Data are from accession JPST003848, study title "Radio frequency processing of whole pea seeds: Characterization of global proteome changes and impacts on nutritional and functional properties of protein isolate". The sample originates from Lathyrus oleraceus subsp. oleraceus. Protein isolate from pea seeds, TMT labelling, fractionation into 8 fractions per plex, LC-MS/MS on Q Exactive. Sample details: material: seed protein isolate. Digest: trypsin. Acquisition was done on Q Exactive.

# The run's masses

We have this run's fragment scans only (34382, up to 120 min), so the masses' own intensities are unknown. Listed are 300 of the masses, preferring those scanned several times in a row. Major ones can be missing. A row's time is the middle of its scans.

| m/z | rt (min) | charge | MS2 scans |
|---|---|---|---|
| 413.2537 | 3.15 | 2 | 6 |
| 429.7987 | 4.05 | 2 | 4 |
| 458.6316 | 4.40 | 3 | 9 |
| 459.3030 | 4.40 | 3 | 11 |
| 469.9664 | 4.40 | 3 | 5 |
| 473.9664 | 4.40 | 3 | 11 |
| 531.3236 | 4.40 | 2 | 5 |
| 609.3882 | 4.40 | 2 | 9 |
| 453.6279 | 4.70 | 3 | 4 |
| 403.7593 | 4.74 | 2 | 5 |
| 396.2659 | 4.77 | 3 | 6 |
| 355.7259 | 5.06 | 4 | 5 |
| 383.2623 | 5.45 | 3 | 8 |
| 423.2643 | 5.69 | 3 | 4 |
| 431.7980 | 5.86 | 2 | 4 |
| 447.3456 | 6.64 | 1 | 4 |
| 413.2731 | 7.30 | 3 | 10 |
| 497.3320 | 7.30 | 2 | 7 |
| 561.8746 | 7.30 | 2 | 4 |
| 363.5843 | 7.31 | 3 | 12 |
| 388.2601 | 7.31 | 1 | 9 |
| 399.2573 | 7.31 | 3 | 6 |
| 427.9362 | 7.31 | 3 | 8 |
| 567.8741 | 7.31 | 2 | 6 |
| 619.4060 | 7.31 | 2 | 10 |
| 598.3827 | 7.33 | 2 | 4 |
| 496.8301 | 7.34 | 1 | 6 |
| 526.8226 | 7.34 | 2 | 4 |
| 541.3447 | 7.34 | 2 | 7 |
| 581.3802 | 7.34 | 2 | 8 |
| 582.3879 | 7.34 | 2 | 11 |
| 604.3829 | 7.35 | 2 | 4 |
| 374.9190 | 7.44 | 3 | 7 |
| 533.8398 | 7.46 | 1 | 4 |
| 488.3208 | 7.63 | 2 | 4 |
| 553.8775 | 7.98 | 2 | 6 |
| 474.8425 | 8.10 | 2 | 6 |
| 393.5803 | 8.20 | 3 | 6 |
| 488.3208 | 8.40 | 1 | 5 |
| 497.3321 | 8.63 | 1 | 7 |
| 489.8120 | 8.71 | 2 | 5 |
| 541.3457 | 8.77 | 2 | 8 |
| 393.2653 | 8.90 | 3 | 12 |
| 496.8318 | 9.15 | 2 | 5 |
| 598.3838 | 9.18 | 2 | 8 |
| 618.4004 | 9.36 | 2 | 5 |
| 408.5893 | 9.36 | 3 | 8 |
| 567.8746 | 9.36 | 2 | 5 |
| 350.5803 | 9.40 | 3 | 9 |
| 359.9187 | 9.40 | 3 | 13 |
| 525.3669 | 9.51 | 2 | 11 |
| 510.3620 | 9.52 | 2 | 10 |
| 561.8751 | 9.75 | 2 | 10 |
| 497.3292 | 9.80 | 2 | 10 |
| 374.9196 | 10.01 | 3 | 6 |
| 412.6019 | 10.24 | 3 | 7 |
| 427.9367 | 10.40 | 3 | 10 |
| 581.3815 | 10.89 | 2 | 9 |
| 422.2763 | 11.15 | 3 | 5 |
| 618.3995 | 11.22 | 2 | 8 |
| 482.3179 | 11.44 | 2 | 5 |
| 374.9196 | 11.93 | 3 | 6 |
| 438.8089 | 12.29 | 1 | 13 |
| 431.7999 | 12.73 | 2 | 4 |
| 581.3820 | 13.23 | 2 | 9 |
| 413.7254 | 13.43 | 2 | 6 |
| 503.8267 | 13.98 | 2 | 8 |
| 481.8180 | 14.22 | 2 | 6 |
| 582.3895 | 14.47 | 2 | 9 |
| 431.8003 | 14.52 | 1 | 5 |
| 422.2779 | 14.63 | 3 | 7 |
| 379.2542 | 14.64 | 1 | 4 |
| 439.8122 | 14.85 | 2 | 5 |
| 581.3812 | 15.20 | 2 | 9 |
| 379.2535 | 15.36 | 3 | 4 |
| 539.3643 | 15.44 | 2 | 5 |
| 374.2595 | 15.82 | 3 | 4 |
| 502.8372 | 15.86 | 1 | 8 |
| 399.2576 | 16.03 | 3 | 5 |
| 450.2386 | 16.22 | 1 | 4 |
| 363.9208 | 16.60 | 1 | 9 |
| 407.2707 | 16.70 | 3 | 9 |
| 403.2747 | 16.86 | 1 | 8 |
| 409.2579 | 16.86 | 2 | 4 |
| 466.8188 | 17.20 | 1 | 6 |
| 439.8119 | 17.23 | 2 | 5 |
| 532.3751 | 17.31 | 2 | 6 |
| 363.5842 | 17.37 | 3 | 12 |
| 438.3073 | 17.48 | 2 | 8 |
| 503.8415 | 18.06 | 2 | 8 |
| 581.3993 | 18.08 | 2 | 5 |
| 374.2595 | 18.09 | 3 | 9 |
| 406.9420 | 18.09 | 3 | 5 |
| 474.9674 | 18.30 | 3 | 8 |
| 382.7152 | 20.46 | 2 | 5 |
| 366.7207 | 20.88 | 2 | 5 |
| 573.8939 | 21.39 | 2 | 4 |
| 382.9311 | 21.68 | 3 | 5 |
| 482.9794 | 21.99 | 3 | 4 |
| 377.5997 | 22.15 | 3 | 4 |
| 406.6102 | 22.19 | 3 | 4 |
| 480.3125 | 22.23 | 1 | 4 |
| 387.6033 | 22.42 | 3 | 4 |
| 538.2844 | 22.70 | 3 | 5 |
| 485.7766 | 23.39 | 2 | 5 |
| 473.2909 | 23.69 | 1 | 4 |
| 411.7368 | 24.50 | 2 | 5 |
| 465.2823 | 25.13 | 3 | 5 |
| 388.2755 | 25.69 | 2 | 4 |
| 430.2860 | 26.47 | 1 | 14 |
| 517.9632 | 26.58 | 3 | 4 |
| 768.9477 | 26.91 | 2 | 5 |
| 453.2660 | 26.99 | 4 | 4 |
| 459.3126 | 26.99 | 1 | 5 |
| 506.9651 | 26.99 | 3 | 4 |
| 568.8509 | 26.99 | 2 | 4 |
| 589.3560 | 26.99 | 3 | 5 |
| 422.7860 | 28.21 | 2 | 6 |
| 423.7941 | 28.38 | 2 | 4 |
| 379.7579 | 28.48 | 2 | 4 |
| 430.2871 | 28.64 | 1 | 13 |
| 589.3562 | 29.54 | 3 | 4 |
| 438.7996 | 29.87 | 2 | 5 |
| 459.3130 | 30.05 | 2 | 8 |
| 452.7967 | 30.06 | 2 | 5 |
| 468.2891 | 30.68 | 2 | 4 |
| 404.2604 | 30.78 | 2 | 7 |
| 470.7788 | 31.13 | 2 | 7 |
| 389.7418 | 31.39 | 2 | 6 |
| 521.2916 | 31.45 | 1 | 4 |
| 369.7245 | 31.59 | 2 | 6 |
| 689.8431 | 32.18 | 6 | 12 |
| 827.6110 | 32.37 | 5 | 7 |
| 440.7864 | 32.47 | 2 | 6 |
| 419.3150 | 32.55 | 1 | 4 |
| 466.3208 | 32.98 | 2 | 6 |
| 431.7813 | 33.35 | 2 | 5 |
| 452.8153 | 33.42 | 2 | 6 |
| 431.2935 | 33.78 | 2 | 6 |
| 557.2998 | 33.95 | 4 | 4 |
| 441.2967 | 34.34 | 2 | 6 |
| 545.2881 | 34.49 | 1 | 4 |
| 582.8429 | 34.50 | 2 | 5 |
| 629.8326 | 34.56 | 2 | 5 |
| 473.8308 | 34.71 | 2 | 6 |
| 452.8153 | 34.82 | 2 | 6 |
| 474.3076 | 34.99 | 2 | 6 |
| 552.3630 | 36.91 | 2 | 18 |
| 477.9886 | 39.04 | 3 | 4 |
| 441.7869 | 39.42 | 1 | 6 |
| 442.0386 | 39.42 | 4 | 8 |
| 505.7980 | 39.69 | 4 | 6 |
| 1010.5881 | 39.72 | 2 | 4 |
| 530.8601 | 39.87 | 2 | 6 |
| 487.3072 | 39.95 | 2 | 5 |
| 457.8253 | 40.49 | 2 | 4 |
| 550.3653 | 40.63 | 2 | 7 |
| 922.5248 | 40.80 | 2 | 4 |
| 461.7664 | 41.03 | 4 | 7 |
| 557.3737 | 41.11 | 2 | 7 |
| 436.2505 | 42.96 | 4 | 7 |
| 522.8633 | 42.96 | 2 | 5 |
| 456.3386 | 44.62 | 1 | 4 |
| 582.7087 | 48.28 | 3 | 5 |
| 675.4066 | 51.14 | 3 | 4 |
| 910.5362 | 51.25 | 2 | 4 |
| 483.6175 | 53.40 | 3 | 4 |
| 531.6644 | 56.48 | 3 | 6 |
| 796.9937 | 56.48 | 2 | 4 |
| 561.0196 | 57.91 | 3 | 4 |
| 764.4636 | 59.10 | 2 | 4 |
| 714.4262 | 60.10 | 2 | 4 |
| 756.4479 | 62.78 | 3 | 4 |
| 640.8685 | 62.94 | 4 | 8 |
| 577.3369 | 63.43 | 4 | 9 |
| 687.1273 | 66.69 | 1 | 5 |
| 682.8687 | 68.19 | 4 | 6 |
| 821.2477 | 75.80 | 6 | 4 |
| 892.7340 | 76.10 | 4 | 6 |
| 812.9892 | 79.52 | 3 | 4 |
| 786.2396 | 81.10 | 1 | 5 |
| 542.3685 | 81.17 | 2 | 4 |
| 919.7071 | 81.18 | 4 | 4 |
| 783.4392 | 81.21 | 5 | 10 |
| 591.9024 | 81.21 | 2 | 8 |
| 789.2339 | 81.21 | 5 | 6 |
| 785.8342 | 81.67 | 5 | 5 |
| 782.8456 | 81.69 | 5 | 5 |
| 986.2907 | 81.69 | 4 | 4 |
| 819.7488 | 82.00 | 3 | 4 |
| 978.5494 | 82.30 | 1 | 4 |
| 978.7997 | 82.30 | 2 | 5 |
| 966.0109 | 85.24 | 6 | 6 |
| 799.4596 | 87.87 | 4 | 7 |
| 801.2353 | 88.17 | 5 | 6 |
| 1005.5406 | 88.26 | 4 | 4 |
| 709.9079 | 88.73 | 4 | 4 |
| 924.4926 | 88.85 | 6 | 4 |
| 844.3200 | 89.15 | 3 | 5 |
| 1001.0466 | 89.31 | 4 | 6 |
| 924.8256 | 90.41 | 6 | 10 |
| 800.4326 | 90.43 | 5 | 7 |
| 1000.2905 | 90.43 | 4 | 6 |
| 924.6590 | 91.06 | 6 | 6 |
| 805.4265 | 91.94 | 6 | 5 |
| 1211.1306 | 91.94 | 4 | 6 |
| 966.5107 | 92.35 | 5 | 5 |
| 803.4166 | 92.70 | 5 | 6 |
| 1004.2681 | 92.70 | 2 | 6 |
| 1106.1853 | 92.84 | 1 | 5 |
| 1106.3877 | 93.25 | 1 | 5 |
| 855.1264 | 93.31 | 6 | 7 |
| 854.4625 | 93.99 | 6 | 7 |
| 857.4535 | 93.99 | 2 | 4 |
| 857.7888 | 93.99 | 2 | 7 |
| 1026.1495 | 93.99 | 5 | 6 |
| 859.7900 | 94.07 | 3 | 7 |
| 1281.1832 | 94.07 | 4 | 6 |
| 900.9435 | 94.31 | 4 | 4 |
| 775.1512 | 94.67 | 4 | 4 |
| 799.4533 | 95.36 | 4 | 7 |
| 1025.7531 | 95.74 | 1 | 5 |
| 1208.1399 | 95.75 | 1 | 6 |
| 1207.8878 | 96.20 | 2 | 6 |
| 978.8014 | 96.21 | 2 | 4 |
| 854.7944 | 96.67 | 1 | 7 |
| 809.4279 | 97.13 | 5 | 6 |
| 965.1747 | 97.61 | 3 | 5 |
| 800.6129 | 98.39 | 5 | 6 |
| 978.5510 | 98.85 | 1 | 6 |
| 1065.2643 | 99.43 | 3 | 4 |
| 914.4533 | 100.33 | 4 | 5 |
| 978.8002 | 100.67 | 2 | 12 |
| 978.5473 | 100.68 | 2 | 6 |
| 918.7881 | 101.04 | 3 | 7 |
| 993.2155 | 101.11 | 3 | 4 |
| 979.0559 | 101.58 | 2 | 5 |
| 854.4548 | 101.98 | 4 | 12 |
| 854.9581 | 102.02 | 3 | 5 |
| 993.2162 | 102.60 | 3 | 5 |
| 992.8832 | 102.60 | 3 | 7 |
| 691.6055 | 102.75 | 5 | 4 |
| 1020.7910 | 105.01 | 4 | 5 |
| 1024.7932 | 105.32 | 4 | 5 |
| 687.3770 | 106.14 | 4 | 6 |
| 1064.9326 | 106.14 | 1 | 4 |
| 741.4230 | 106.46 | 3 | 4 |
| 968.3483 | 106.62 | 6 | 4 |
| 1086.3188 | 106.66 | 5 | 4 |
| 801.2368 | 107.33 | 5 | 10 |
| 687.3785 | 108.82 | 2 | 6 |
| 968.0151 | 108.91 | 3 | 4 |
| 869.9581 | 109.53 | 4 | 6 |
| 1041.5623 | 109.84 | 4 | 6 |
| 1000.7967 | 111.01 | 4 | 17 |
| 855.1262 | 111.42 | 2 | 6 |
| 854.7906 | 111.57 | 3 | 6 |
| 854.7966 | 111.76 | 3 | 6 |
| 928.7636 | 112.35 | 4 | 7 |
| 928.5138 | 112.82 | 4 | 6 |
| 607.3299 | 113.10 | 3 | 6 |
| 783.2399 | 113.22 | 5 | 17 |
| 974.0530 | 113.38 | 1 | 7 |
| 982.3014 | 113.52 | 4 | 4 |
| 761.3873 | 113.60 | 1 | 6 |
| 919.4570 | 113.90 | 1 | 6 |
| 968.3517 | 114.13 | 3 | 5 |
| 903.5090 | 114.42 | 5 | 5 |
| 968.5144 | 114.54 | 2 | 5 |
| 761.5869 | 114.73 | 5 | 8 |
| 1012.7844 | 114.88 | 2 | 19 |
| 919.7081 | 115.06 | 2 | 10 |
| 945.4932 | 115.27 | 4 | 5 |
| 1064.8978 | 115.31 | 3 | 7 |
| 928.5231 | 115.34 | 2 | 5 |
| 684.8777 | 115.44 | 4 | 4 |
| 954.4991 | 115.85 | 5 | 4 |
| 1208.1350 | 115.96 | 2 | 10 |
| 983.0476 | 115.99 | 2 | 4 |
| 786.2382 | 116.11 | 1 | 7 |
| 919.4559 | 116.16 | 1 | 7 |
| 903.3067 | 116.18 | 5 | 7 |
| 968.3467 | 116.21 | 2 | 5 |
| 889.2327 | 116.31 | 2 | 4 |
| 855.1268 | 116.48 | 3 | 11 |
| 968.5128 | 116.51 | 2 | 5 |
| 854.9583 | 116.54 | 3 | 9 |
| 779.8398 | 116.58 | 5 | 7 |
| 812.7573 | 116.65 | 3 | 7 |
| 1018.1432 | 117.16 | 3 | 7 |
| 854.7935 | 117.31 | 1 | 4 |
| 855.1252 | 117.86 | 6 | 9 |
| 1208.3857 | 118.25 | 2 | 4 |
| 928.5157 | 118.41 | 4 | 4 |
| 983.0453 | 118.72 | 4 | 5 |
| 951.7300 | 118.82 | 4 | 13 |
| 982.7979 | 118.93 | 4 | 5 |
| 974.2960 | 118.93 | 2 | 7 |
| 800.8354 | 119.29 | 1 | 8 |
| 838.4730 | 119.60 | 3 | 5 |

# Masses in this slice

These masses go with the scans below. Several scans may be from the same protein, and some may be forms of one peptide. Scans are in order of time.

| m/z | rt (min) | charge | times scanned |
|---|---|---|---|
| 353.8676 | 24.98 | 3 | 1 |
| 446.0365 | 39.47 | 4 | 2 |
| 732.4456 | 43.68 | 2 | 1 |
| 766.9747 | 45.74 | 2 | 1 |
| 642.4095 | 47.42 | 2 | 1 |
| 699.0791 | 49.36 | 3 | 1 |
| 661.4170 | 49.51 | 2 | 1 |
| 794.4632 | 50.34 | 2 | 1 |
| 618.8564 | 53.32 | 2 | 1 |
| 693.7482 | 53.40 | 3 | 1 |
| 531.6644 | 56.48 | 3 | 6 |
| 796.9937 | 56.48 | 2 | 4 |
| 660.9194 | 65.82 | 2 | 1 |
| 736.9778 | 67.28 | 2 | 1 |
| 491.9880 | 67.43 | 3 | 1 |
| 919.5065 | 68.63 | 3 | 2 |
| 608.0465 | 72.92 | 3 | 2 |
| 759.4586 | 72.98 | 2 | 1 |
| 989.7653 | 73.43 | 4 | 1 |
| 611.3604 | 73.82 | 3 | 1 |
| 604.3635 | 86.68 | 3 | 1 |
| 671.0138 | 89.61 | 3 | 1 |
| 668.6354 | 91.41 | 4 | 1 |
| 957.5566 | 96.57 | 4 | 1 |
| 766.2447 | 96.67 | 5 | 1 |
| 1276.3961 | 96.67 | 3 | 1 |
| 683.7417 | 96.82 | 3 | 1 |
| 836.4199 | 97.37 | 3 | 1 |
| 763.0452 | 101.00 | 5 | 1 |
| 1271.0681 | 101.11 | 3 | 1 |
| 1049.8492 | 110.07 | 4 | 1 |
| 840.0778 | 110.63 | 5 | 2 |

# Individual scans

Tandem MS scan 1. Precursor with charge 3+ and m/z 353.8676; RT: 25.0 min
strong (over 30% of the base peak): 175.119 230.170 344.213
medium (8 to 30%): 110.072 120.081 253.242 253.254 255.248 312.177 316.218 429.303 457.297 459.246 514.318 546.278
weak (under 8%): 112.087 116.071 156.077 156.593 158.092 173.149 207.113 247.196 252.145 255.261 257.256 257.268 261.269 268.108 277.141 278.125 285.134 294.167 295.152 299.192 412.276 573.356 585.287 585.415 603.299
Rank 1: [TMT6plex]-NLGSFHR
Reliability: secure, 99%
Labelled peaks: 344.213 -> b1, 175.119 -> y1, 230.170 -> intact tag, 120.081 -> imm. F, 110.072 -> imm. H, 316.218 -> a1, 312.177 -> y2, 514.318 -> b3, 457.297 -> b2, 459.246 -> y3, 429.303 -> a2, 546.278 -> y4, 603.299 -> y5, 285.134 -> int FH, 158.092 -> y1-NH3, 156.593 -> y2++, 295.152 -> y2-NH3, 294.167 -> y2-H2O, 112.087 -> imm. R-NH3, 585.287 -> y5-H2O

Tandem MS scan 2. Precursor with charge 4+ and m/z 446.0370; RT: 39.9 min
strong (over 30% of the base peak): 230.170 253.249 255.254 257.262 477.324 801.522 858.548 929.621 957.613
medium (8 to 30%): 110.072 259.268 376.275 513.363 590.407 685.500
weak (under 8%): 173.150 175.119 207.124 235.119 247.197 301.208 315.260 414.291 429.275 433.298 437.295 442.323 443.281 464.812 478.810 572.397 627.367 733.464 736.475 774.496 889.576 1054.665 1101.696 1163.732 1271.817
Rank 1: [TMT6plex]-VK[TMT6plex]DGVPHLTK[TMT6plex]
Reliability: secure, 99%
Labelled peaks: 929.621 -> a5, 957.613 -> b5, 858.548 -> b4, 801.522 -> b3, 230.170 -> intact tag, 477.324 -> y2, 376.275 -> y1, 590.407 -> y3, 110.072 -> imm. H, 207.124 -> int PH-CO, 235.119 -> int PH, 1054.665 -> b6, 572.397 -> y3-H2O

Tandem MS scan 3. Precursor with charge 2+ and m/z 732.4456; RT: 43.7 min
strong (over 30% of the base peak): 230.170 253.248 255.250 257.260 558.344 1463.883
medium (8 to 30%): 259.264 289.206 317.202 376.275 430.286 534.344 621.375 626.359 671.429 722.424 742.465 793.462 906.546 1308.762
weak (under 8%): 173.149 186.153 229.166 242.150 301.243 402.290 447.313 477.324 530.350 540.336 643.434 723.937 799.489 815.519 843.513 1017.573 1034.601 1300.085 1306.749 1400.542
Rank 1: [TMT6plex]-SLQLATSGTK[TMT6plex]
Reliability: secure, 99%
Labelled peaks: 230.170 -> intact tag, 558.344 -> b3, 1463.883 -> prec, 317.202 -> b1, 671.429 -> b4, 430.286 -> b2, 793.462 -> y6, 742.465 -> b5, 722.424 -> y5, 621.375 -> y4, 376.275 -> y1, 289.206 -> a1, 534.344 -> y3, 906.546 -> y7, 402.290 -> a2, 530.350 -> a3, 843.513 -> b6, 1017.573 -> y8-NH3, 1034.601 -> y8, 643.434 -> a4, 723.937 -> prec-NH3++, 815.519 -> a6, 540.336 -> b3-H2O, 477.324 -> y2

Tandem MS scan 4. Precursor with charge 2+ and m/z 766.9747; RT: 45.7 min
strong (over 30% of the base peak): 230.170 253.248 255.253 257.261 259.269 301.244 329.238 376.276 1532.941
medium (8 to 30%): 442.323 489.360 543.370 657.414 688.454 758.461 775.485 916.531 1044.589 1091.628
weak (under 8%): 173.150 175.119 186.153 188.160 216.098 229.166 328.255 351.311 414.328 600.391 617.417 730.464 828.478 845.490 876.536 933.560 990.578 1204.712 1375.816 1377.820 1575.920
Rank 1: [TMT6plex]-VLTNTSAQIK[TMT6plex]
Reliability: secure, 99%
Labelled peaks: 230.170 -> intact tag, 329.238 -> b1, 301.244 -> a1, 1532.941 -> prec, 376.276 -> y1, 442.323 -> b2, 489.360 -> y2, 775.485 -> y5, 758.461 -> b5, 1044.589 -> b8, 916.531 -> b7, 1091.628 -> y8, 657.414 -> b4, 543.370 -> b3, 688.454 -> y4, 617.417 -> y3, 845.490 -> b6, 876.536 -> y6, 414.328 -> a2, 1204.712 -> y9, 730.464 -> a5, 990.578 -> y7, 600.391 -> y3-NH3

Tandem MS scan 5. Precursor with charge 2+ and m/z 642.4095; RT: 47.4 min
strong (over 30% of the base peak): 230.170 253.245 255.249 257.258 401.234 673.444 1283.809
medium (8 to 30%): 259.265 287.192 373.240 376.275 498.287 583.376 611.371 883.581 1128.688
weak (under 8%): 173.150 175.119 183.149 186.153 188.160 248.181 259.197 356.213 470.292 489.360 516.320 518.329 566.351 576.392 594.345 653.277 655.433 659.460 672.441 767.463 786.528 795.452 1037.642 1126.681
Rank 1: [TMT6plex]-GNPIPSIK[TMT6plex]
Reliability: secure, 99%
Labelled peaks: 673.444 -> y4, 401.234 -> b2, 230.170 -> intact tag, 1283.809 -> prec, 498.287 -> b3, 611.371 -> b4, 583.376 -> a4, 376.275 -> y1, 373.240 -> a2, 287.192 -> b1, 883.581 -> y6, 489.360 -> y2, 576.392 -> y3, 655.433 -> y4-H2O, 259.197 -> a1, 795.452 -> b6, 470.292 -> a3, 767.463 -> a6, 786.528 -> y5, 594.345 -> b4-NH3

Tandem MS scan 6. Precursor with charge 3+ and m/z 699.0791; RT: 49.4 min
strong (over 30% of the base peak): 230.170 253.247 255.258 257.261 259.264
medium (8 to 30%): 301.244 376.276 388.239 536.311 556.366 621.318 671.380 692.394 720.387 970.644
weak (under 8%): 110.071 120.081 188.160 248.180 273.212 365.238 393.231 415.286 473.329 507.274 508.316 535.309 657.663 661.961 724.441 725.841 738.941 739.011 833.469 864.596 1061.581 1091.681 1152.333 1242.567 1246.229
Rank 1: [TMT6plex]-YNNVLLDGK[TMT6plex]PM[Oxidation]K[TMT6plex]
Reliability: probable, 90%
Labelled peaks: 230.170 -> intact tag, 556.366 -> y3-CH4SO, 970.644 -> y5-CH4SO, 621.318 -> b3, 720.387 -> b4, 376.276 -> y1, 692.394 -> a4, 507.274 -> b2, 1061.581 -> b7, 833.469 -> b5, 393.231 -> b1, 365.238 -> a1

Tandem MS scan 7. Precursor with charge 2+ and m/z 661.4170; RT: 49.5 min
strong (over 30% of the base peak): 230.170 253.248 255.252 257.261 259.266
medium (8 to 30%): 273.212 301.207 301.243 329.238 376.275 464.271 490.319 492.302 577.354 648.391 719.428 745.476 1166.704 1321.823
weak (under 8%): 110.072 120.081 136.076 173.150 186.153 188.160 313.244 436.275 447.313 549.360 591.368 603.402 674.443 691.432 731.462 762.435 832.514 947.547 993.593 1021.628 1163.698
Rank 1: [TMT6plex]-AYIAAINK[TMT6plex]
Reliability: secure, 99%
Labelled peaks: 230.170 -> intact tag, 1321.823 -> prec, 464.271 -> b2, 301.207 -> b1, 648.391 -> b4, 719.428 -> b5, 376.275 -> y1, 273.212 -> a1, 577.354 -> b3, 490.319 -> y2, 745.476 -> y5, 674.443 -> y4, 436.275 -> a2, 136.076 -> imm. Y, 549.360 -> a3, 603.402 -> y3, 832.514 -> b6, 691.432 -> a5, 1021.628 -> y7

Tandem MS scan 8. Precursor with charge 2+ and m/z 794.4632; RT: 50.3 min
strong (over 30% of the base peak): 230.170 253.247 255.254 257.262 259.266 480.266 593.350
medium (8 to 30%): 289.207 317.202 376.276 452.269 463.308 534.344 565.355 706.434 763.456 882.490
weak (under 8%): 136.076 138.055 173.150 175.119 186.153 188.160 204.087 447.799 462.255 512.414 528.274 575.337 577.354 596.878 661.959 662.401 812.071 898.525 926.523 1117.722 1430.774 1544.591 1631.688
Rank 1: [TMT6plex]-SYIIGYQASK[TMT6plex]
Reliability: secure, 99%
Labelled peaks: 230.170 -> intact tag, 480.266 -> b2, 593.350 -> b3, 317.202 -> b1, 376.276 -> y1, 882.490 -> y6, 452.269 -> a2, 565.355 -> a3, 763.456 -> b5, 463.308 -> y2, 706.434 -> b4, 289.207 -> a1, 534.344 -> y3, 662.401 -> y4, 926.523 -> b6, 462.255 -> b2-H2O, 898.525 -> a6, 136.076 -> imm. Y, 575.337 -> b3-H2O

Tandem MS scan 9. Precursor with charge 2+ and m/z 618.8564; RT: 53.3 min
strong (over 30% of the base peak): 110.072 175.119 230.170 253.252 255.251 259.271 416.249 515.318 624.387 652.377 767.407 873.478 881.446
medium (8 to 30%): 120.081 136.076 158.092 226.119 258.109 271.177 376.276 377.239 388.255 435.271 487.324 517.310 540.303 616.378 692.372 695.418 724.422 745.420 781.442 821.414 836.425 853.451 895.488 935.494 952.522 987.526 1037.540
Rank 1: no peptide assigned
Several fragments fit a peptide of similar m/z: [TMT6plex]-FYLAGNHEQEFLR, 3+, precursor 618.32. Ions: 175.119 -> y1, 435.271 -> y3, 540.303 -> b2, 692.372 -> y5, 724.422 -> b4, 781.442 -> b5, 821.414 -> y6, 895.488 -> b6

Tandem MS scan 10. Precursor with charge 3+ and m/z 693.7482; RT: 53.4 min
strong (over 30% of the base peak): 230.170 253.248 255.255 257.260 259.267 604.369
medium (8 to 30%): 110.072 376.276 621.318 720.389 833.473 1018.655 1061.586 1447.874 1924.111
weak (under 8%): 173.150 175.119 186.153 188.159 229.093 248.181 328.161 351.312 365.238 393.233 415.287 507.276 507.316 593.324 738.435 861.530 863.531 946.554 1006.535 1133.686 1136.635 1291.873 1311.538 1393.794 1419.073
Relative to scan 6, this peptide measures about 15.99 Da lighter. Shared peaks include scan 6's b1, b2, b3, b4, b5, b7 and y1.
Rank 1: [TMT6plex]-YNNVLLDGK[TMT6plex]PMK[TMT6plex]
Reliability: secure, 99%
Labelled peaks: 230.170 -> intact tag, 604.369 -> y3, 1018.655 -> y5, 621.318 -> b3, 376.276 -> y1, 1061.586 -> b7, 720.389 -> b4, 833.473 -> b5, 393.233 -> b1, 507.276 -> b2, 365.238 -> a1, 593.324 -> a3, 507.316 -> y2, 946.554 -> b6, 328.161 -> int NNV, 738.435 -> b9++, 1133.686 -> y6

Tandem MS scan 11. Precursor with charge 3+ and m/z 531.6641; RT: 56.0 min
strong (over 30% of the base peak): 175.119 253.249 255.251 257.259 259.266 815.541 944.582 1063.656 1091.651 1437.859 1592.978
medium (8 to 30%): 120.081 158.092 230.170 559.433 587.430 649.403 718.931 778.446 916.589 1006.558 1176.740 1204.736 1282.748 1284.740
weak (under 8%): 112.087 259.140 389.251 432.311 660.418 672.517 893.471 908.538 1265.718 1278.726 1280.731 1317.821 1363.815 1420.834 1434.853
Rank 1: [TMT6plex]-K[TMT6plex]LDEFLLTR
Reliability: secure, 99%
Labelled peaks: 944.582 -> b4, 815.541 -> b3, 1091.651 -> b5, 1063.656 -> a5, 1592.978 -> prec, 175.119 -> y1, 230.170 -> intact tag, 778.446 -> y6, 916.589 -> a4, 1204.736 -> b6, 559.433 -> a1, 1176.740 -> a6, 120.081 -> imm. F, 649.403 -> y5, 587.430 -> b1, 1006.558 -> y8, 158.092 -> y1-NH3, 1317.821 -> b7, 259.140 -> y2-NH3, 672.517 -> a2, 893.471 -> y7, 389.251 -> y3, 112.087 -> imm. R-NH3

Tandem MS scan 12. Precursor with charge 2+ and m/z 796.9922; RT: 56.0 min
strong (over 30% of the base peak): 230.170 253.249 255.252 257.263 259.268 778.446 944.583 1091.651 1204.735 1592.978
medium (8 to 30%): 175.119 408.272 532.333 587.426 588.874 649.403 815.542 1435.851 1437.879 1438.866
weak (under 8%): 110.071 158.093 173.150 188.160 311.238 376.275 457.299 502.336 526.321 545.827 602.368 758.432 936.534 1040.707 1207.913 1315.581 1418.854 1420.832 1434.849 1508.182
The same neutral mass as scan 11, at another charge and at about the same time. Recurring here: that scan's b1, b3, b4, b5, b6, y1, y5 and y6.
Rank 1: [TMT6plex]-K[TMT6plex]LDEFLLTR
Reliability: secure, 99%
Labelled peaks: 1592.978 -> prec, 1091.651 -> b5, 944.583 -> b4, 230.170 -> intact tag, 1204.735 -> b6, 778.446 -> y6, 175.119 -> y1, 815.542 -> b3, 649.403 -> y5, 587.426 -> b1, 502.336 -> y4, 158.093 -> y1-NH3

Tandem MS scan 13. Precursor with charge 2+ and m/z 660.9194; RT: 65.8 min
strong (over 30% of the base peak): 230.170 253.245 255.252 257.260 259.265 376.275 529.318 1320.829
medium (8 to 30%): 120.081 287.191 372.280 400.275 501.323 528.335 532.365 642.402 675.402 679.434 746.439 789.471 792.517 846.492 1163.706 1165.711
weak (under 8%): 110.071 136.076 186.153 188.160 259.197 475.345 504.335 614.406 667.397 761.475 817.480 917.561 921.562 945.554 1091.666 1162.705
Rank 1: [TMT6plex]-GLELFGVK[TMT6plex]
Reliability: secure, 99%
Labelled peaks: 230.170 -> intact tag, 1320.829 -> prec, 529.318 -> b3, 376.275 -> y1, 642.402 -> b4, 287.191 -> b1, 846.492 -> b6, 400.275 -> b2, 532.365 -> y3, 120.081 -> imm. F, 372.280 -> a2, 789.471 -> b5, 679.434 -> y4, 501.323 -> a3, 792.517 -> y5, 945.554 -> b7, 614.406 -> a4, 917.561 -> a7, 921.562 -> y6, 761.475 -> a5, 259.197 -> a1, 475.345 -> y2
Probable second peptide in the scan: [TMT6plex]-VAQFAAQLEQYQK[TMT6plex], 3+, precursor 661.38. Ions: 504.335 -> y2, 528.335 -> b3, 667.397 -> y3, 675.402 -> b4, 746.439 -> b5, 817.480 -> b6

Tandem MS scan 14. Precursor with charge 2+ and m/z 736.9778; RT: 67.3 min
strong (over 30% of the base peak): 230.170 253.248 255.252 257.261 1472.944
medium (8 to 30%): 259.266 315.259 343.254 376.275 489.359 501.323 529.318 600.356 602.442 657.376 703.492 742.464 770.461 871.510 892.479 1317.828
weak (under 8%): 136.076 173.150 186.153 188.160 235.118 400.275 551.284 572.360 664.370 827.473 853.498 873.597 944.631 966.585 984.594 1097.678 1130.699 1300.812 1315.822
Rank 1: [TMT6plex]-LGEAGLTLLK[TMT6plex]
Reliability: secure, 99%
Labelled peaks: 230.170 -> intact tag, 1472.944 -> prec, 376.275 -> y1, 529.318 -> b3, 657.376 -> b5, 871.510 -> b7, 770.461 -> b6, 489.359 -> y2, 343.254 -> b1, 315.259 -> a1, 600.356 -> b4, 742.464 -> a6, 501.323 -> a3, 703.492 -> y4, 602.442 -> y3, 400.275 -> b2, 984.594 -> b8, 944.631 -> y7, 873.597 -> y6, 853.498 -> b7-H2O, 1130.699 -> y9, 1097.678 -> b9, 966.585 -> b8-H2O, 572.360 -> a4

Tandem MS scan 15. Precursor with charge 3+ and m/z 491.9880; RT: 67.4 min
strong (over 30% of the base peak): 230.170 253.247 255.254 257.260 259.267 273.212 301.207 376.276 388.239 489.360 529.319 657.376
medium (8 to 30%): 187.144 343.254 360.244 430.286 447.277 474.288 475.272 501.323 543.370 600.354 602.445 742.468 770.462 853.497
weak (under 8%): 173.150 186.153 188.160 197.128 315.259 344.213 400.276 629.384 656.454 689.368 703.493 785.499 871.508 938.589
Rank 1: [TMT6plex]-LGEAGLTLLK[TMT6plex] at M+1
Reliability: secure, 99%
Labelled peaks: 230.170 -> intact tag, 376.276 -> y1, 489.360 -> y2, 657.376 -> b5, 529.319 -> b3, 600.354 -> b4, 770.462 -> b6, 343.254 -> b1, 742.468 -> a6, 853.497 -> b7-H2O, 602.445 -> y3, 501.323 -> a3, 315.259 -> a1, 400.276 -> b2, 629.384 -> a5, 703.493 -> y4, 871.508 -> b7

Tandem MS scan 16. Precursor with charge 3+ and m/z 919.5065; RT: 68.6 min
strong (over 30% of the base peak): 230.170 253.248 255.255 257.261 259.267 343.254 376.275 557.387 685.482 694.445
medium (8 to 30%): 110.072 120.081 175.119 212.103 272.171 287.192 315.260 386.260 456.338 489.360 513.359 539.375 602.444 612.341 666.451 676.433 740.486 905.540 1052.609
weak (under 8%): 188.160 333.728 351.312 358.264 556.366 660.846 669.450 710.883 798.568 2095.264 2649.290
Rank 1: no peptide assigned
Several fragments fit a peptide of similar m/z: [TMT6plex]-IITHPNFNGNTLDNDIM[Oxidation]LIK[TMT6plex], 3+, precursor 919.84. Ions: 376.275 -> y1, 456.338 -> b2, 489.360 -> y2, 557.387 -> b3, 602.444 -> y3, 694.445 -> b4, 905.540 -> b6, 1052.609 -> b7

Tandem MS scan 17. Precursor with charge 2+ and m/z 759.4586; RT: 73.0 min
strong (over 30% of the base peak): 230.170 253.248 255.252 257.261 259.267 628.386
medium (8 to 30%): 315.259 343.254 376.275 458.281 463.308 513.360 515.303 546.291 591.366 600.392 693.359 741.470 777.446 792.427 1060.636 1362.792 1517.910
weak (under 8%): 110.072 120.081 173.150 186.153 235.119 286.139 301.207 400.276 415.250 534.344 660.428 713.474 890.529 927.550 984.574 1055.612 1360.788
Rank 1: [TMT6plex]-LDGLLWGASK[TMT6plex]
Reliability: secure, 99%
Labelled peaks: 230.170 -> intact tag, 628.386 -> b4, 458.281 -> b2, 741.470 -> b5, 600.392 -> a4, 515.303 -> b3, 1517.910 -> prec, 591.366 -> y4, 777.446 -> y5, 376.275 -> y1, 463.308 -> y2, 343.254 -> b1, 315.259 -> a1, 1060.636 -> y8, 890.529 -> y6, 534.344 -> y3, 713.474 -> a5, 984.574 -> b7, 927.550 -> b6, 286.139 -> int DGL, 1055.612 -> b8

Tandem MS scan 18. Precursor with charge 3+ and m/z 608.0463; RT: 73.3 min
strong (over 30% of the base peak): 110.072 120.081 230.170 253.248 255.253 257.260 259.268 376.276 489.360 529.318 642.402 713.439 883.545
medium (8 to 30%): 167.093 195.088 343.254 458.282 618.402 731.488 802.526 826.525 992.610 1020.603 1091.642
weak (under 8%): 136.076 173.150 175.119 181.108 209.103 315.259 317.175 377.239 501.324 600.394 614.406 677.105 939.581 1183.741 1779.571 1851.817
Rank 1: [TMT6plex]-LDALALGHALELK[TMT6plex]
Reliability: secure, 99%
Labelled peaks: 110.072 -> imm. H, 713.439 -> b5, 883.545 -> b7, 230.170 -> intact tag, 642.402 -> b4, 376.276 -> y1, 529.318 -> b3, 489.360 -> y2, 731.488 -> y4, 458.282 -> b2, 618.402 -> y3, 826.525 -> b6, 802.526 -> y5, 167.093 -> int GH-CO, 1091.642 -> b9, 992.610 -> a8, 1020.603 -> b8, 195.088 -> int GH, 343.254 -> b1, 600.394 -> y3-H2O, 614.406 -> a4, 209.103 -> int HA, 501.324 -> a3, 939.581 -> y6, 315.259 -> a1, 181.108 -> int HA-CO

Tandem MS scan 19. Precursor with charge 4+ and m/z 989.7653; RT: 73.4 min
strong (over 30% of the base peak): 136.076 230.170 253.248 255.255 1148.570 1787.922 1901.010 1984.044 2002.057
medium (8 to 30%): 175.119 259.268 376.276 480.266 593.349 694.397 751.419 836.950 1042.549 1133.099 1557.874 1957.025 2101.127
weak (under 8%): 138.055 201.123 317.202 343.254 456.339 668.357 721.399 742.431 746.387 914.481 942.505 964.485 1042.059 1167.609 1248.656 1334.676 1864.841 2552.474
Rank 1: [TMT6plex]-SYITGYQASK[TMT6plex]DDITVYSALSSVPSNEYVNVAR
Reliability: secure, 99%
Labelled peaks: 1148.570 -> y10, 1787.922 -> b12, 1984.044 -> b14-H2O, 2002.057 -> b14, 230.170 -> intact tag, 1901.010 -> b13, 136.076 -> imm. Y, 751.419 -> b5, 2101.127 -> b15, 593.349 -> b3, 1042.549 -> b7, 694.397 -> b4, 480.266 -> b2, 1557.874 -> b10, 175.119 -> y1, 836.950 -> b11++, 914.481 -> b6, 1042.059 -> b15-H2O++, 721.399 -> y6, 317.202 -> b1, 964.485 -> y8, 201.123 -> int TV, 1334.676 -> y12, 1167.609 -> b17-NH3++

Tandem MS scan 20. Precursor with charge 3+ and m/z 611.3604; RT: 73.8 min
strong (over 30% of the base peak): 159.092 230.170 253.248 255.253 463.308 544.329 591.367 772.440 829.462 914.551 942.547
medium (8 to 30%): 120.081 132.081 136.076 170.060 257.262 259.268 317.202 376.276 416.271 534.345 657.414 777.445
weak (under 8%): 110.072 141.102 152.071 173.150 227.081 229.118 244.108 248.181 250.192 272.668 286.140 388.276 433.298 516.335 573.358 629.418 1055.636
Against scan 17, the neutral mass is about 314.16 Da heavier. Recurring here: that scan's y1, y2, y3, y4 and y5. Shifted by that mass: that scan's b1 to 657.414 (b4 here), b2 to 772.440 (b5 here), b3 to 829.462 (b6 here), b4 to 942.547 (b7 here), b5 to 1055.636 (b8 here).
Rank 1: [TMT6plex]-SVQLDGLLWGASK[TMT6plex]
Reliability: secure, 99%
Labelled peaks: 829.462 -> b6, 591.367 -> y4, 159.092 -> imm. W, 942.547 -> b7, 544.329 -> b3, 772.440 -> b5, 230.170 -> intact tag, 463.308 -> y2, 914.551 -> a7, 376.276 -> y1, 777.445 -> y5, 534.345 -> y3, 416.271 -> b2, 317.202 -> b1, 657.414 -> b4, 1055.636 -> b8, 388.276 -> a2, 516.335 -> a3, 573.358 -> y4-H2O, 629.418 -> a4, 244.108 -> int WG, 286.140 -> int LDG, 229.118 -> int LD

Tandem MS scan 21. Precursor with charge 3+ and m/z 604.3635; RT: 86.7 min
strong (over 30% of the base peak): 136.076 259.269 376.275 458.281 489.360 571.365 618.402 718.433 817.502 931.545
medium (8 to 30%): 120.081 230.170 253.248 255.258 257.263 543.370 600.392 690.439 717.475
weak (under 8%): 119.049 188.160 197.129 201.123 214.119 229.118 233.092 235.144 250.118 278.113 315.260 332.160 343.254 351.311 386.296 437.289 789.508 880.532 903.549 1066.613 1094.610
Rank 1: [TMT6plex]-SAVLPYAYDLLK[TMT6plex]
Reliability: favoured, 75%
Labelled peaks: 136.076 -> imm. Y, 376.275 -> y1, 931.545 -> b7, 489.360 -> y2, 230.170 -> intact tag, 717.475 -> y4, 600.392 -> b4, 903.549 -> a7, 332.160 -> int PYA, 1094.610 -> b8, 1066.613 -> a8, 880.532 -> y5

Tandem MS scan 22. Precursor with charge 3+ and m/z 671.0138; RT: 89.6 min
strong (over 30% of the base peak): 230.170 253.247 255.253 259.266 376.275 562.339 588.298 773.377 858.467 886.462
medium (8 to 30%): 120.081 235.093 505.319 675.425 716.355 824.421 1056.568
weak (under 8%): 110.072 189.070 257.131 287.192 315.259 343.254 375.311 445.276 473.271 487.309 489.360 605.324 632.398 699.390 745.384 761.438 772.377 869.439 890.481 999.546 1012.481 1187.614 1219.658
Rank 1: [+229.1629]-GWDQGLLGMC[+45.9877]LGEK[+229.1629]
Reliability: probable, 90%
Labelled peaks: 773.377 -> b5, 562.339 -> y3, 886.462 -> b6, 376.275 -> y1, 588.298 -> b3, 230.170 -> intact tag, 858.467 -> a6, 1056.568 -> b8, 716.355 -> b4, 505.319 -> y2, 824.421 -> y5, 675.425 -> y4, 999.546 -> b7, 189.070 -> int GM, 1012.481 -> y7, 287.192 -> b1, 745.384 -> a5, 473.271 -> b2, 1187.614 -> b9, 487.309 -> y2-H2O, 869.439 -> b6-NH3, 445.276 -> a2

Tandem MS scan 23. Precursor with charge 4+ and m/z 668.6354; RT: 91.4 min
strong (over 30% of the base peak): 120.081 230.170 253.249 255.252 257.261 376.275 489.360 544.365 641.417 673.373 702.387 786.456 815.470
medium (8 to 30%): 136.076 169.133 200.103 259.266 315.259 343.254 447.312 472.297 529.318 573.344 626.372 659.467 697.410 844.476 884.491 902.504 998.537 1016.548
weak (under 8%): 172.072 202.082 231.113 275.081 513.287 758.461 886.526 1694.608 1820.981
Rank 1: [TMT6plex]-ALDSGIVAQAALDVFTVEPPAK[TMT6plex] at M+1
Reliability: probable, 90%
Labelled peaks: 376.275 -> y1, 230.170 -> intact tag, 786.456 -> b6, 673.373 -> b5, 544.365 -> y3, 120.081 -> imm. F, 641.417 -> y4, 447.312 -> y2, 884.491 -> y15-H2O++, 529.318 -> b3, 758.461 -> a6

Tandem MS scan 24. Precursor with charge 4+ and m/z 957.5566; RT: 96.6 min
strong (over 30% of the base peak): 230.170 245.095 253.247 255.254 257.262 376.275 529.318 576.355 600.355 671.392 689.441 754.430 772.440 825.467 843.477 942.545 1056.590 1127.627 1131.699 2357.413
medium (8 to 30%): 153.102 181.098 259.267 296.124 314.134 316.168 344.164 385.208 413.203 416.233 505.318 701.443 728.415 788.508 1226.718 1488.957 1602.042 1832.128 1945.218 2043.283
Rank 1: [TMT6plex]-GELAATAVNAPM[Oxidation]VPSEVLTELK[TMT6plex]PFVVLAEK[TMT6plex]
Reliability: secure, 99%
Labelled peaks: 245.095 -> int PM[Oxidation], 754.430 -> b6-H2O, 843.477 -> b7, 1127.627 -> b10, 1131.699 -> y8, 825.467 -> b7-H2O, 2357.413 -> y17, 230.170 -> intact tag, 600.355 -> b4, 772.440 -> b6, 671.392 -> b5, 1056.590 -> b9, 942.545 -> b8, 576.355 -> y3, 529.318 -> b3, 376.275 -> y1, 689.441 -> y4, 344.164 -> int PM[Oxidation]V, 1832.128 -> y12, 314.134 -> int PSE, 416.233 -> b2, 1488.957 -> y9, 505.318 -> y2, 1602.042 -> y10, 1945.218 -> y13, 413.203 -> int VPSE, 788.508 -> y5, 701.443 -> int TELK[TMT6plex], 385.208 -> int ELAA, 296.124 -> int PSE-H2O

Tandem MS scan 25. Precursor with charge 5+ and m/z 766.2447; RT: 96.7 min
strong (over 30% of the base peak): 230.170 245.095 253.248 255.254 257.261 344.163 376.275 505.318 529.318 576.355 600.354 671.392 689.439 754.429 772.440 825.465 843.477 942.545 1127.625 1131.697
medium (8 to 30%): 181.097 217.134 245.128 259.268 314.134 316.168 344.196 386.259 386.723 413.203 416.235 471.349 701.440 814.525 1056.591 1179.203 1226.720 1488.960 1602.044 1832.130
Same neutral mass as scan 24, at another charge and at about the same time. Shared peaks include scan 24's y1, y2, y3, y4, y8, y9, y10 and y12.
Rank 1: [TMT6plex]-GELAATAVNAPM[Oxidation]VPSEVLTELK[TMT6plex]PFVVLAEK[TMT6plex]
Reliability: secure, 99%
Labelled peaks: 754.429 -> b6-H2O, 245.095 -> int PM[Oxidation], 825.465 -> b7-H2O, 230.170 -> intact tag, 576.355 -> y3, 843.477 -> b7, 1127.625 -> b10, 600.354 -> b4, 505.318 -> y2, 671.392 -> b5, 376.275 -> y1, 1131.697 -> y8, 772.440 -> b6, 344.163 -> int PM[Oxidation]V, 689.439 -> y4, 942.545 -> b8, 529.318 -> b3, 245.128 -> int PF, 1832.130 -> y12, 701.440 -> int TELK[TMT6plex], 413.203 -> int VPSE, 344.196 -> int PFV, 1056.591 -> b9, 314.134 -> int PSE, 416.235 -> b2, 1602.044 -> y10, 217.134 -> int PF-CO, 1488.960 -> y9, 1179.203 -> y17++, 471.349 -> int LK[TMT6plex]

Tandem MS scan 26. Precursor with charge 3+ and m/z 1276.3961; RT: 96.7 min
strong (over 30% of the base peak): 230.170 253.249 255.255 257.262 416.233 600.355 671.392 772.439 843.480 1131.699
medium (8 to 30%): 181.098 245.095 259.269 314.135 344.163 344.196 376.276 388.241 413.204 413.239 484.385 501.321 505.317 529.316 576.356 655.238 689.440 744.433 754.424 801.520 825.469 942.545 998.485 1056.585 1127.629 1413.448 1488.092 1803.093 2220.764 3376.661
The same neutral mass as scan 25, in a different charge state and at about the same time. Shared peaks include scan 25's b8, b9, b10, y1, y2, y3, y4 and y8.
Rank 1: [TMT6plex]-GELAATAVNAPM[Oxidation]VPSEVLTELK[TMT6plex]PFVVLAEK[TMT6plex]
Reliability: secure, 99%
Labelled peaks: 230.170 -> intact tag, 1131.699 -> y8, 600.355 -> b4, 772.439 -> b6, 843.480 -> b7, 671.392 -> b5, 416.233 -> b2, 1127.629 -> b10, 245.095 -> int PM[Oxidation], 1056.585 -> b9, 825.469 -> b7-H2O, 529.316 -> b3, 942.545 -> b8, 376.276 -> y1, 689.440 -> y4, 344.163 -> int PM[Oxidation]V, 413.204 -> int VPSE, 576.356 -> y3, 314.135 -> int PSE, 801.520 -> y10++, 501.321 -> a3, 754.424 -> b6-H2O, 344.196 -> int PFV, 505.317 -> y2, 413.239 -> int VLAE, 388.241 -> a2

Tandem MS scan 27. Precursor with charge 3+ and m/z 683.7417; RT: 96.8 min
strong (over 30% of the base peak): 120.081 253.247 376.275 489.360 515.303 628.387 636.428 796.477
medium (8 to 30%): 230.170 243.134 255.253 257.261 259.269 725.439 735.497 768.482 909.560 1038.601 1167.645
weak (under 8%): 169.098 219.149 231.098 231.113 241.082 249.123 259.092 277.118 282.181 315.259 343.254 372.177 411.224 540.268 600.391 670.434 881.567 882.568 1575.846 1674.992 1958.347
Rank 1: [TMT6plex]-IGDIPAIEEFVFLK[TMT6plex]
Reliability: secure, 99%
Labelled peaks: 796.477 -> b6, 515.303 -> b3, 628.387 -> b4, 636.428 -> y3, 376.275 -> y1, 489.360 -> y2, 120.081 -> imm. F, 230.170 -> intact tag, 725.439 -> b5, 909.560 -> b7, 735.497 -> y4, 1167.645 -> b9, 1038.601 -> b8, 768.482 -> a6, 243.134 -> int IE, 259.092 -> int EE, 169.098 -> int PA, 241.082 -> int EE-H2O, 411.224 -> int PAIE, 600.391 -> a4, 372.177 -> int IEE, 249.123 -> int EF-CO, 882.568 -> y5, 315.259 -> a1, 881.567 -> a7, 343.254 -> b1, 282.181 -> int IPA, 231.098 -> int EE-CO, 277.118 -> int EF, 540.268 -> int PAIEE

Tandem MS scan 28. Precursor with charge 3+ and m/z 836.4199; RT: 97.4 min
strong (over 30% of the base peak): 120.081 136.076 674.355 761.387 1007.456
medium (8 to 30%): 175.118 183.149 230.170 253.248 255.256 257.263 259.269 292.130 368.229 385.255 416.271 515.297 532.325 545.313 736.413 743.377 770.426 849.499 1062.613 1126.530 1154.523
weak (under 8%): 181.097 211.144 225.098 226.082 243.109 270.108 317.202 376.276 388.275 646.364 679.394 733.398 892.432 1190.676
Rank 1: [TMT6plex]-SVEESMDFYQNVLGFFPIR
Reliability: secure, 99%
Labelled peaks: 1007.456 -> b7, 120.081 -> imm. F, 136.076 -> imm. Y, 761.387 -> b5, 674.355 -> b4, 849.499 -> y7, 1154.523 -> b8, 736.413 -> y6, 368.229 -> y3-NH3, 175.118 -> y1, 545.313 -> b3, 1062.613 -> y9, 230.170 -> intact tag, 743.377 -> b5-H2O, 532.325 -> y4, 385.255 -> y3, 183.149 -> int PI-CO, 515.297 -> y4-NH3, 416.271 -> b2, 292.130 -> int YQ, 1126.530 -> a8, 211.144 -> int PI, 317.202 -> b1, 892.432 -> b6, 646.364 -> a4, 243.109 -> int QN, 733.398 -> a5, 388.275 -> a2, 1190.676 -> y10, 679.394 -> y5

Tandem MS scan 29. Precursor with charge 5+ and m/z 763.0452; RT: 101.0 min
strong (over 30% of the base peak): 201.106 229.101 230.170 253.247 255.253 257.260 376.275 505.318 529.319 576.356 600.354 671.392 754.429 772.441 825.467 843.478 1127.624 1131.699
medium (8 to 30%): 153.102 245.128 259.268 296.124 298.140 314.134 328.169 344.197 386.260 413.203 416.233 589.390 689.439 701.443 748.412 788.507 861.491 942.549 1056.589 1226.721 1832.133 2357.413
Against scan 26, this peptide measures about 15.98 Da lighter. Recurring here: scan 26's b8, b9, b10, y1, y2, y3, y4 and y8.
Rank 1: [TMT6plex]-GELAATAVNAPMVPSEVLTELK[TMT6plex]PFVVLAEK[TMT6plex]
Reliability: secure, 99%
Labelled peaks: 754.429 -> b6-H2O, 230.170 -> intact tag, 825.467 -> b7-H2O, 229.101 -> int PM, 843.478 -> b7, 576.356 -> y3, 600.354 -> b4, 772.441 -> b6, 671.392 -> b5, 1127.624 -> b10, 376.275 -> y1, 505.318 -> y2, 1131.699 -> y8, 201.106 -> int PM-CO, 529.319 -> b3, 942.549 -> b8, 413.203 -> int VPSE, 689.439 -> y4, 314.134 -> int PSE, 1832.133 -> y12, 245.128 -> int PF, 701.443 -> int TELK[TMT6plex], 2357.413 -> y17, 328.169 -> int PMV, 788.507 -> y5, 1056.589 -> b9, 416.233 -> b2, 296.124 -> int PSE-H2O, 344.197 -> int PFV

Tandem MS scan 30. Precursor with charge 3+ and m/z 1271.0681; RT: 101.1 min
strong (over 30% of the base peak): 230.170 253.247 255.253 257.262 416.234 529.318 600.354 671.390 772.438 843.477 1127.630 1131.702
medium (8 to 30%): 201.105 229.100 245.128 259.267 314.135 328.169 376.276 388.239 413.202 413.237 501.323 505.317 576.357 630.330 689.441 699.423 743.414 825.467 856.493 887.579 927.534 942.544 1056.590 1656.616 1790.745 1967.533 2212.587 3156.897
Same neutral mass as scan 29, at another charge and at about the same time. The peaks in common include that scan's b8, b9, b10, y1, y2, y3, y4 and y8.
Rank 1: [TMT6plex]-GELAATAVNAPMVPSEVLTELK[TMT6plex]PFVVLAEK[TMT6plex]
Reliability: secure, 99%
Labelled peaks: 230.170 -> intact tag, 843.477 -> b7, 1127.630 -> b10, 600.354 -> b4, 671.390 -> b5, 529.318 -> b3, 416.234 -> b2, 1131.702 -> y8, 772.438 -> b6, 1056.590 -> b9, 376.276 -> y1, 413.237 -> int VLAE, 576.357 -> y3, 501.323 -> a3, 413.202 -> int VPSE, 825.467 -> b7-H2O, 388.239 -> a2, 314.135 -> int PSE, 942.544 -> b8, 887.579 -> y6, 689.441 -> y4, 201.105 -> int PM-CO, 229.100 -> int PM, 505.317 -> y2, 328.169 -> int PMV, 245.128 -> int PF

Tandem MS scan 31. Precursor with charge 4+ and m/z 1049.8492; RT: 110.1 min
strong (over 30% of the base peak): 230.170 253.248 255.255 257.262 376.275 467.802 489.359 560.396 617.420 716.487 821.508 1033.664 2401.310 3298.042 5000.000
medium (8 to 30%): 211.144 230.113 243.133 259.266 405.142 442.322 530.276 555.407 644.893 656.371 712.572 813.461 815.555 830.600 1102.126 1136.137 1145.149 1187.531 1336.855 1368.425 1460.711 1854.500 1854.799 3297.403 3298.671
Rank 1: [TMT6plex]-LVLHELVTATPHLGASTTEAQEGVAIEIAEAVVGALK[TMT6plex]
Reliability: probable, 90%
Labelled peaks: 376.275 -> y1, 1033.664 -> b7, 617.420 -> y4, 821.508 -> b5, 230.170 -> intact tag, 716.487 -> y5, 467.802 -> b6++, 560.396 -> y3, 489.359 -> y2, 1854.500 -> b35++, 555.407 -> b3, 1136.137 -> b20++, 815.555 -> y6, 644.893 -> b10-H2O++, 243.133 -> int EL, 442.322 -> b2

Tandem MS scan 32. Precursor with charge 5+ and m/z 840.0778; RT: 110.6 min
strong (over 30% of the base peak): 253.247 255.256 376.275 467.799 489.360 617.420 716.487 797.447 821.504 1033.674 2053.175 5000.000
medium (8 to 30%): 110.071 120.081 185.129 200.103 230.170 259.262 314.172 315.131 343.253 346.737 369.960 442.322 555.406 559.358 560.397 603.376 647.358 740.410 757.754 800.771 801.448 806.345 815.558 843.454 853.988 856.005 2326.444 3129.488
Same neutral mass as scan 31, at another charge. Shared peaks include scan 31's b6++, b7, y1, y2, y3, y4, y5 and y6.
Rank 1: [TMT6plex]-LVLHELVTATPHLGASTTEAQEGVAIEIAEAVVGALK[TMT6plex]
Reliability: probable, 90%
Labelled peaks: 821.504 -> b5, 617.420 -> y4, 376.275 -> y1, 1033.674 -> b7, 467.799 -> b6++, 489.360 -> y2, 716.487 -> y5, 2053.175 -> b18-H2O, 230.170 -> intact tag, 560.397 -> y3, 555.406 -> b3, 843.454 -> b22+++, 315.131 -> int QEG, 815.558 -> y6, 185.129 -> int AI, 110.071 -> imm. H, 856.005 -> b14++, 442.322 -> b2, 757.754 -> b20+++, 314.172 -> int AIE, 603.376 -> b9++, 343.253 -> b1, 346.737 -> b4++, 200.103 -> int AQ

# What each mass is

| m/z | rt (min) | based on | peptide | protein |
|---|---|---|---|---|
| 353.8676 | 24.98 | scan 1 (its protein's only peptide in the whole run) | [TMT6plex]-NLGSFHR | caffeate O-methyltransferase (A0A9D4XRZ6) (rests on one peptide) |
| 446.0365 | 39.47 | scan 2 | [TMT6plex]-VK[TMT6plex]DGVPHLTK[TMT6plex] | D-3-phosphoglycerate dehydrogenase (A0A9D4WGM7) |
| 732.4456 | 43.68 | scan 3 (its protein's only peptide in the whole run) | [TMT6plex]-SLQLATSGTK[TMT6plex] | Uncharacterized protein (A0A9D4XR52) (rests on one peptide) |
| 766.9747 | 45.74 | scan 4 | [TMT6plex]-VLTNTSAQIK[TMT6plex] | NADP-dependent oxidoreductase domain-containing protein (A0A9D4Y8Q0) |
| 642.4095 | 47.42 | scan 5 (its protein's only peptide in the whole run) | [TMT6plex]-GNPIPSIK[TMT6plex] | Ig-like domain-containing protein (A0A9D4VYB9) (rests on one peptide) |
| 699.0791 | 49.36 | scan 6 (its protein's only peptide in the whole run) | [TMT6plex]-YNNVLLDGK[TMT6plex]PM[Oxidation]K[TMT6plex] | RRM domain-containing protein (A0A9D4WV85) (rests on one peptide) |
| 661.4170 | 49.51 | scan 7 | [TMT6plex]-AYIAAINK[TMT6plex] | 2-isopropylmalate synthase (A0A9D5ABN5) |
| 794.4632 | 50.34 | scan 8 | [TMT6plex]-SYIIGYQASK[TMT6plex] | a variant or close relative of Translation elongation factor EF1B beta/delta subunit guanine nucleotide exchange domain-containing protein (A0A9D4X5T2) |
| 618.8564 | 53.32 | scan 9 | unknown | - |
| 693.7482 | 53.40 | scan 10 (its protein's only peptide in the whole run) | [TMT6plex]-YNNVLLDGK[TMT6plex]PMK[TMT6plex] | RRM domain-containing protein (A0A9D4WV85) (rests on one peptide) |
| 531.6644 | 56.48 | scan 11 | [TMT6plex]-K[TMT6plex]LDEFLLTR | Translation elongation factor EF1B beta/delta subunit guanine nucleotide exchange domain-containing protein (A0A9D4X5T2) |
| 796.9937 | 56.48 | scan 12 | [TMT6plex]-K[TMT6plex]LDEFLLTR | Translation elongation factor EF1B beta/delta subunit guanine nucleotide exchange domain-containing protein (A0A9D4X5T2) |
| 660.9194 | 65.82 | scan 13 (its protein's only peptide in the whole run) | [TMT6plex]-GLELFGVK[TMT6plex] | Translation machinery-associated protein 22 (A0A9D5BLD0) (rests on one peptide) |
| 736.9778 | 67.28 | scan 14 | [TMT6plex]-LGEAGLTLLK[TMT6plex] | D-3-phosphoglycerate dehydrogenase (A0A9D4WGM7) |
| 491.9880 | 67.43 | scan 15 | [TMT6plex]-LGEAGLTLLK[TMT6plex] at M+1 | D-3-phosphoglycerate dehydrogenase (A0A9D4WGM7) |
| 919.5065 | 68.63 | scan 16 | unknown | - |
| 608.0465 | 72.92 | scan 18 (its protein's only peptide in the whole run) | [TMT6plex]-LDALALGHALELK[TMT6plex] | VHS domain-containing protein (A0A9D5AXL4) (rests on one peptide) |
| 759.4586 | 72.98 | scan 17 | [TMT6plex]-LDGLLWGASK[TMT6plex] | Translation elongation factor EF1B beta/delta subunit guanine nucleotide exchange domain-containing protein (A0A9D4X5T2) |
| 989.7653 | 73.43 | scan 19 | [TMT6plex]-SYITGYQASK[TMT6plex]DDITVYSALSSVPSNEYVNVAR | Translation elongation factor EF1B beta/delta subunit guanine nucleotide exchange domain-containing protein (A0A9D4X5T2) |
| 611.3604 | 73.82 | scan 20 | [TMT6plex]-SVQLDGLLWGASK[TMT6plex] | a variant or close relative of Translation elongation factor EF1B beta/delta subunit guanine nucleotide exchange domain-containing protein (A0A9D4X5T2) |
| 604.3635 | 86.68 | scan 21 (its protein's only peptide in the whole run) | [TMT6plex]-SAVLPYAYDLLK[TMT6plex] (uncertain) | ARM repeat superfamily protein (A0A9D5AWL9), if the peptide is right (rests on one peptide) |
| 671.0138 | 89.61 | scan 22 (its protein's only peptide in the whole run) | [+229.1629]-GWDQGLLGMC[+45.9877]LGEK[+229.1629] | peptidylprolyl isomerase (A0A9D4XL02) (rests on one peptide) |
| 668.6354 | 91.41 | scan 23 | [TMT6plex]-ALDSGIVAQAALDVFTVEPPAK[TMT6plex] at M+1 | D-3-phosphoglycerate dehydrogenase (A0A9D4WGM7) |
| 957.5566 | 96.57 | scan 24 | [TMT6plex]-GELAATAVNAPM[Oxidation]VPSEVLTELK[TMT6plex]PFVVLAEK[TMT6plex] | D-3-phosphoglycerate dehydrogenase (A0A9D4WGM7) |
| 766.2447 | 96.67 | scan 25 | [TMT6plex]-GELAATAVNAPM[Oxidation]VPSEVLTELK[TMT6plex]PFVVLAEK[TMT6plex] | D-3-phosphoglycerate dehydrogenase (A0A9D4WGM7) |
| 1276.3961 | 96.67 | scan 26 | [TMT6plex]-GELAATAVNAPM[Oxidation]VPSEVLTELK[TMT6plex]PFVVLAEK[TMT6plex] | D-3-phosphoglycerate dehydrogenase (A0A9D4WGM7) |
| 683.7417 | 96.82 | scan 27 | [TMT6plex]-IGDIPAIEEFVFLK[TMT6plex] | D-3-phosphoglycerate dehydrogenase (A0A9D4WGM7) |
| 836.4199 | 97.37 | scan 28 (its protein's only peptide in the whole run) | [TMT6plex]-SVEESMDFYQNVLGFFPIR | VOC domain-containing protein (A0A9D4W0Z9) (rests on one peptide) |
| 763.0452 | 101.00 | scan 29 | [TMT6plex]-GELAATAVNAPMVPSEVLTELK[TMT6plex]PFVVLAEK[TMT6plex] | D-3-phosphoglycerate dehydrogenase (A0A9D4WGM7) |
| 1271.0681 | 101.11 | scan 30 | [TMT6plex]-GELAATAVNAPMVPSEVLTELK[TMT6plex]PFVVLAEK[TMT6plex] | D-3-phosphoglycerate dehydrogenase (A0A9D4WGM7) |
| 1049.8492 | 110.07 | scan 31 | [TMT6plex]-LVLHELVTATPHLGASTTEAQEGVAIEIAEAVVGALK[TMT6plex] | D-3-phosphoglycerate dehydrogenase (A0A9D4WGM7) |
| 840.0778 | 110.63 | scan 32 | [TMT6plex]-LVLHELVTATPHLGASTTEAQEGVAIEIAEAVVGALK[TMT6plex] | D-3-phosphoglycerate dehydrogenase (A0A9D4WGM7) |

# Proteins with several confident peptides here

- Scans 2, 14, 15, 23, 24, 25, 26, 27, 29, 30, 31 and 32: 6 peptides of D-3-phosphoglycerate dehydrogenase (KIW84_065891, A0A9D4WGM7). These scans cover residues 59-68, 292-313, 317-383, 497-506 and 578-591 of its 592 residues.
- Scans 8, 11, 12, 17, 19 and 20: 5 peptides of Translation elongation factor EF1B beta/delta subunit guanine nucleotide exchange domain-containing protein (KIW84_040318, A0A9D4X5T2) or of its close relatives.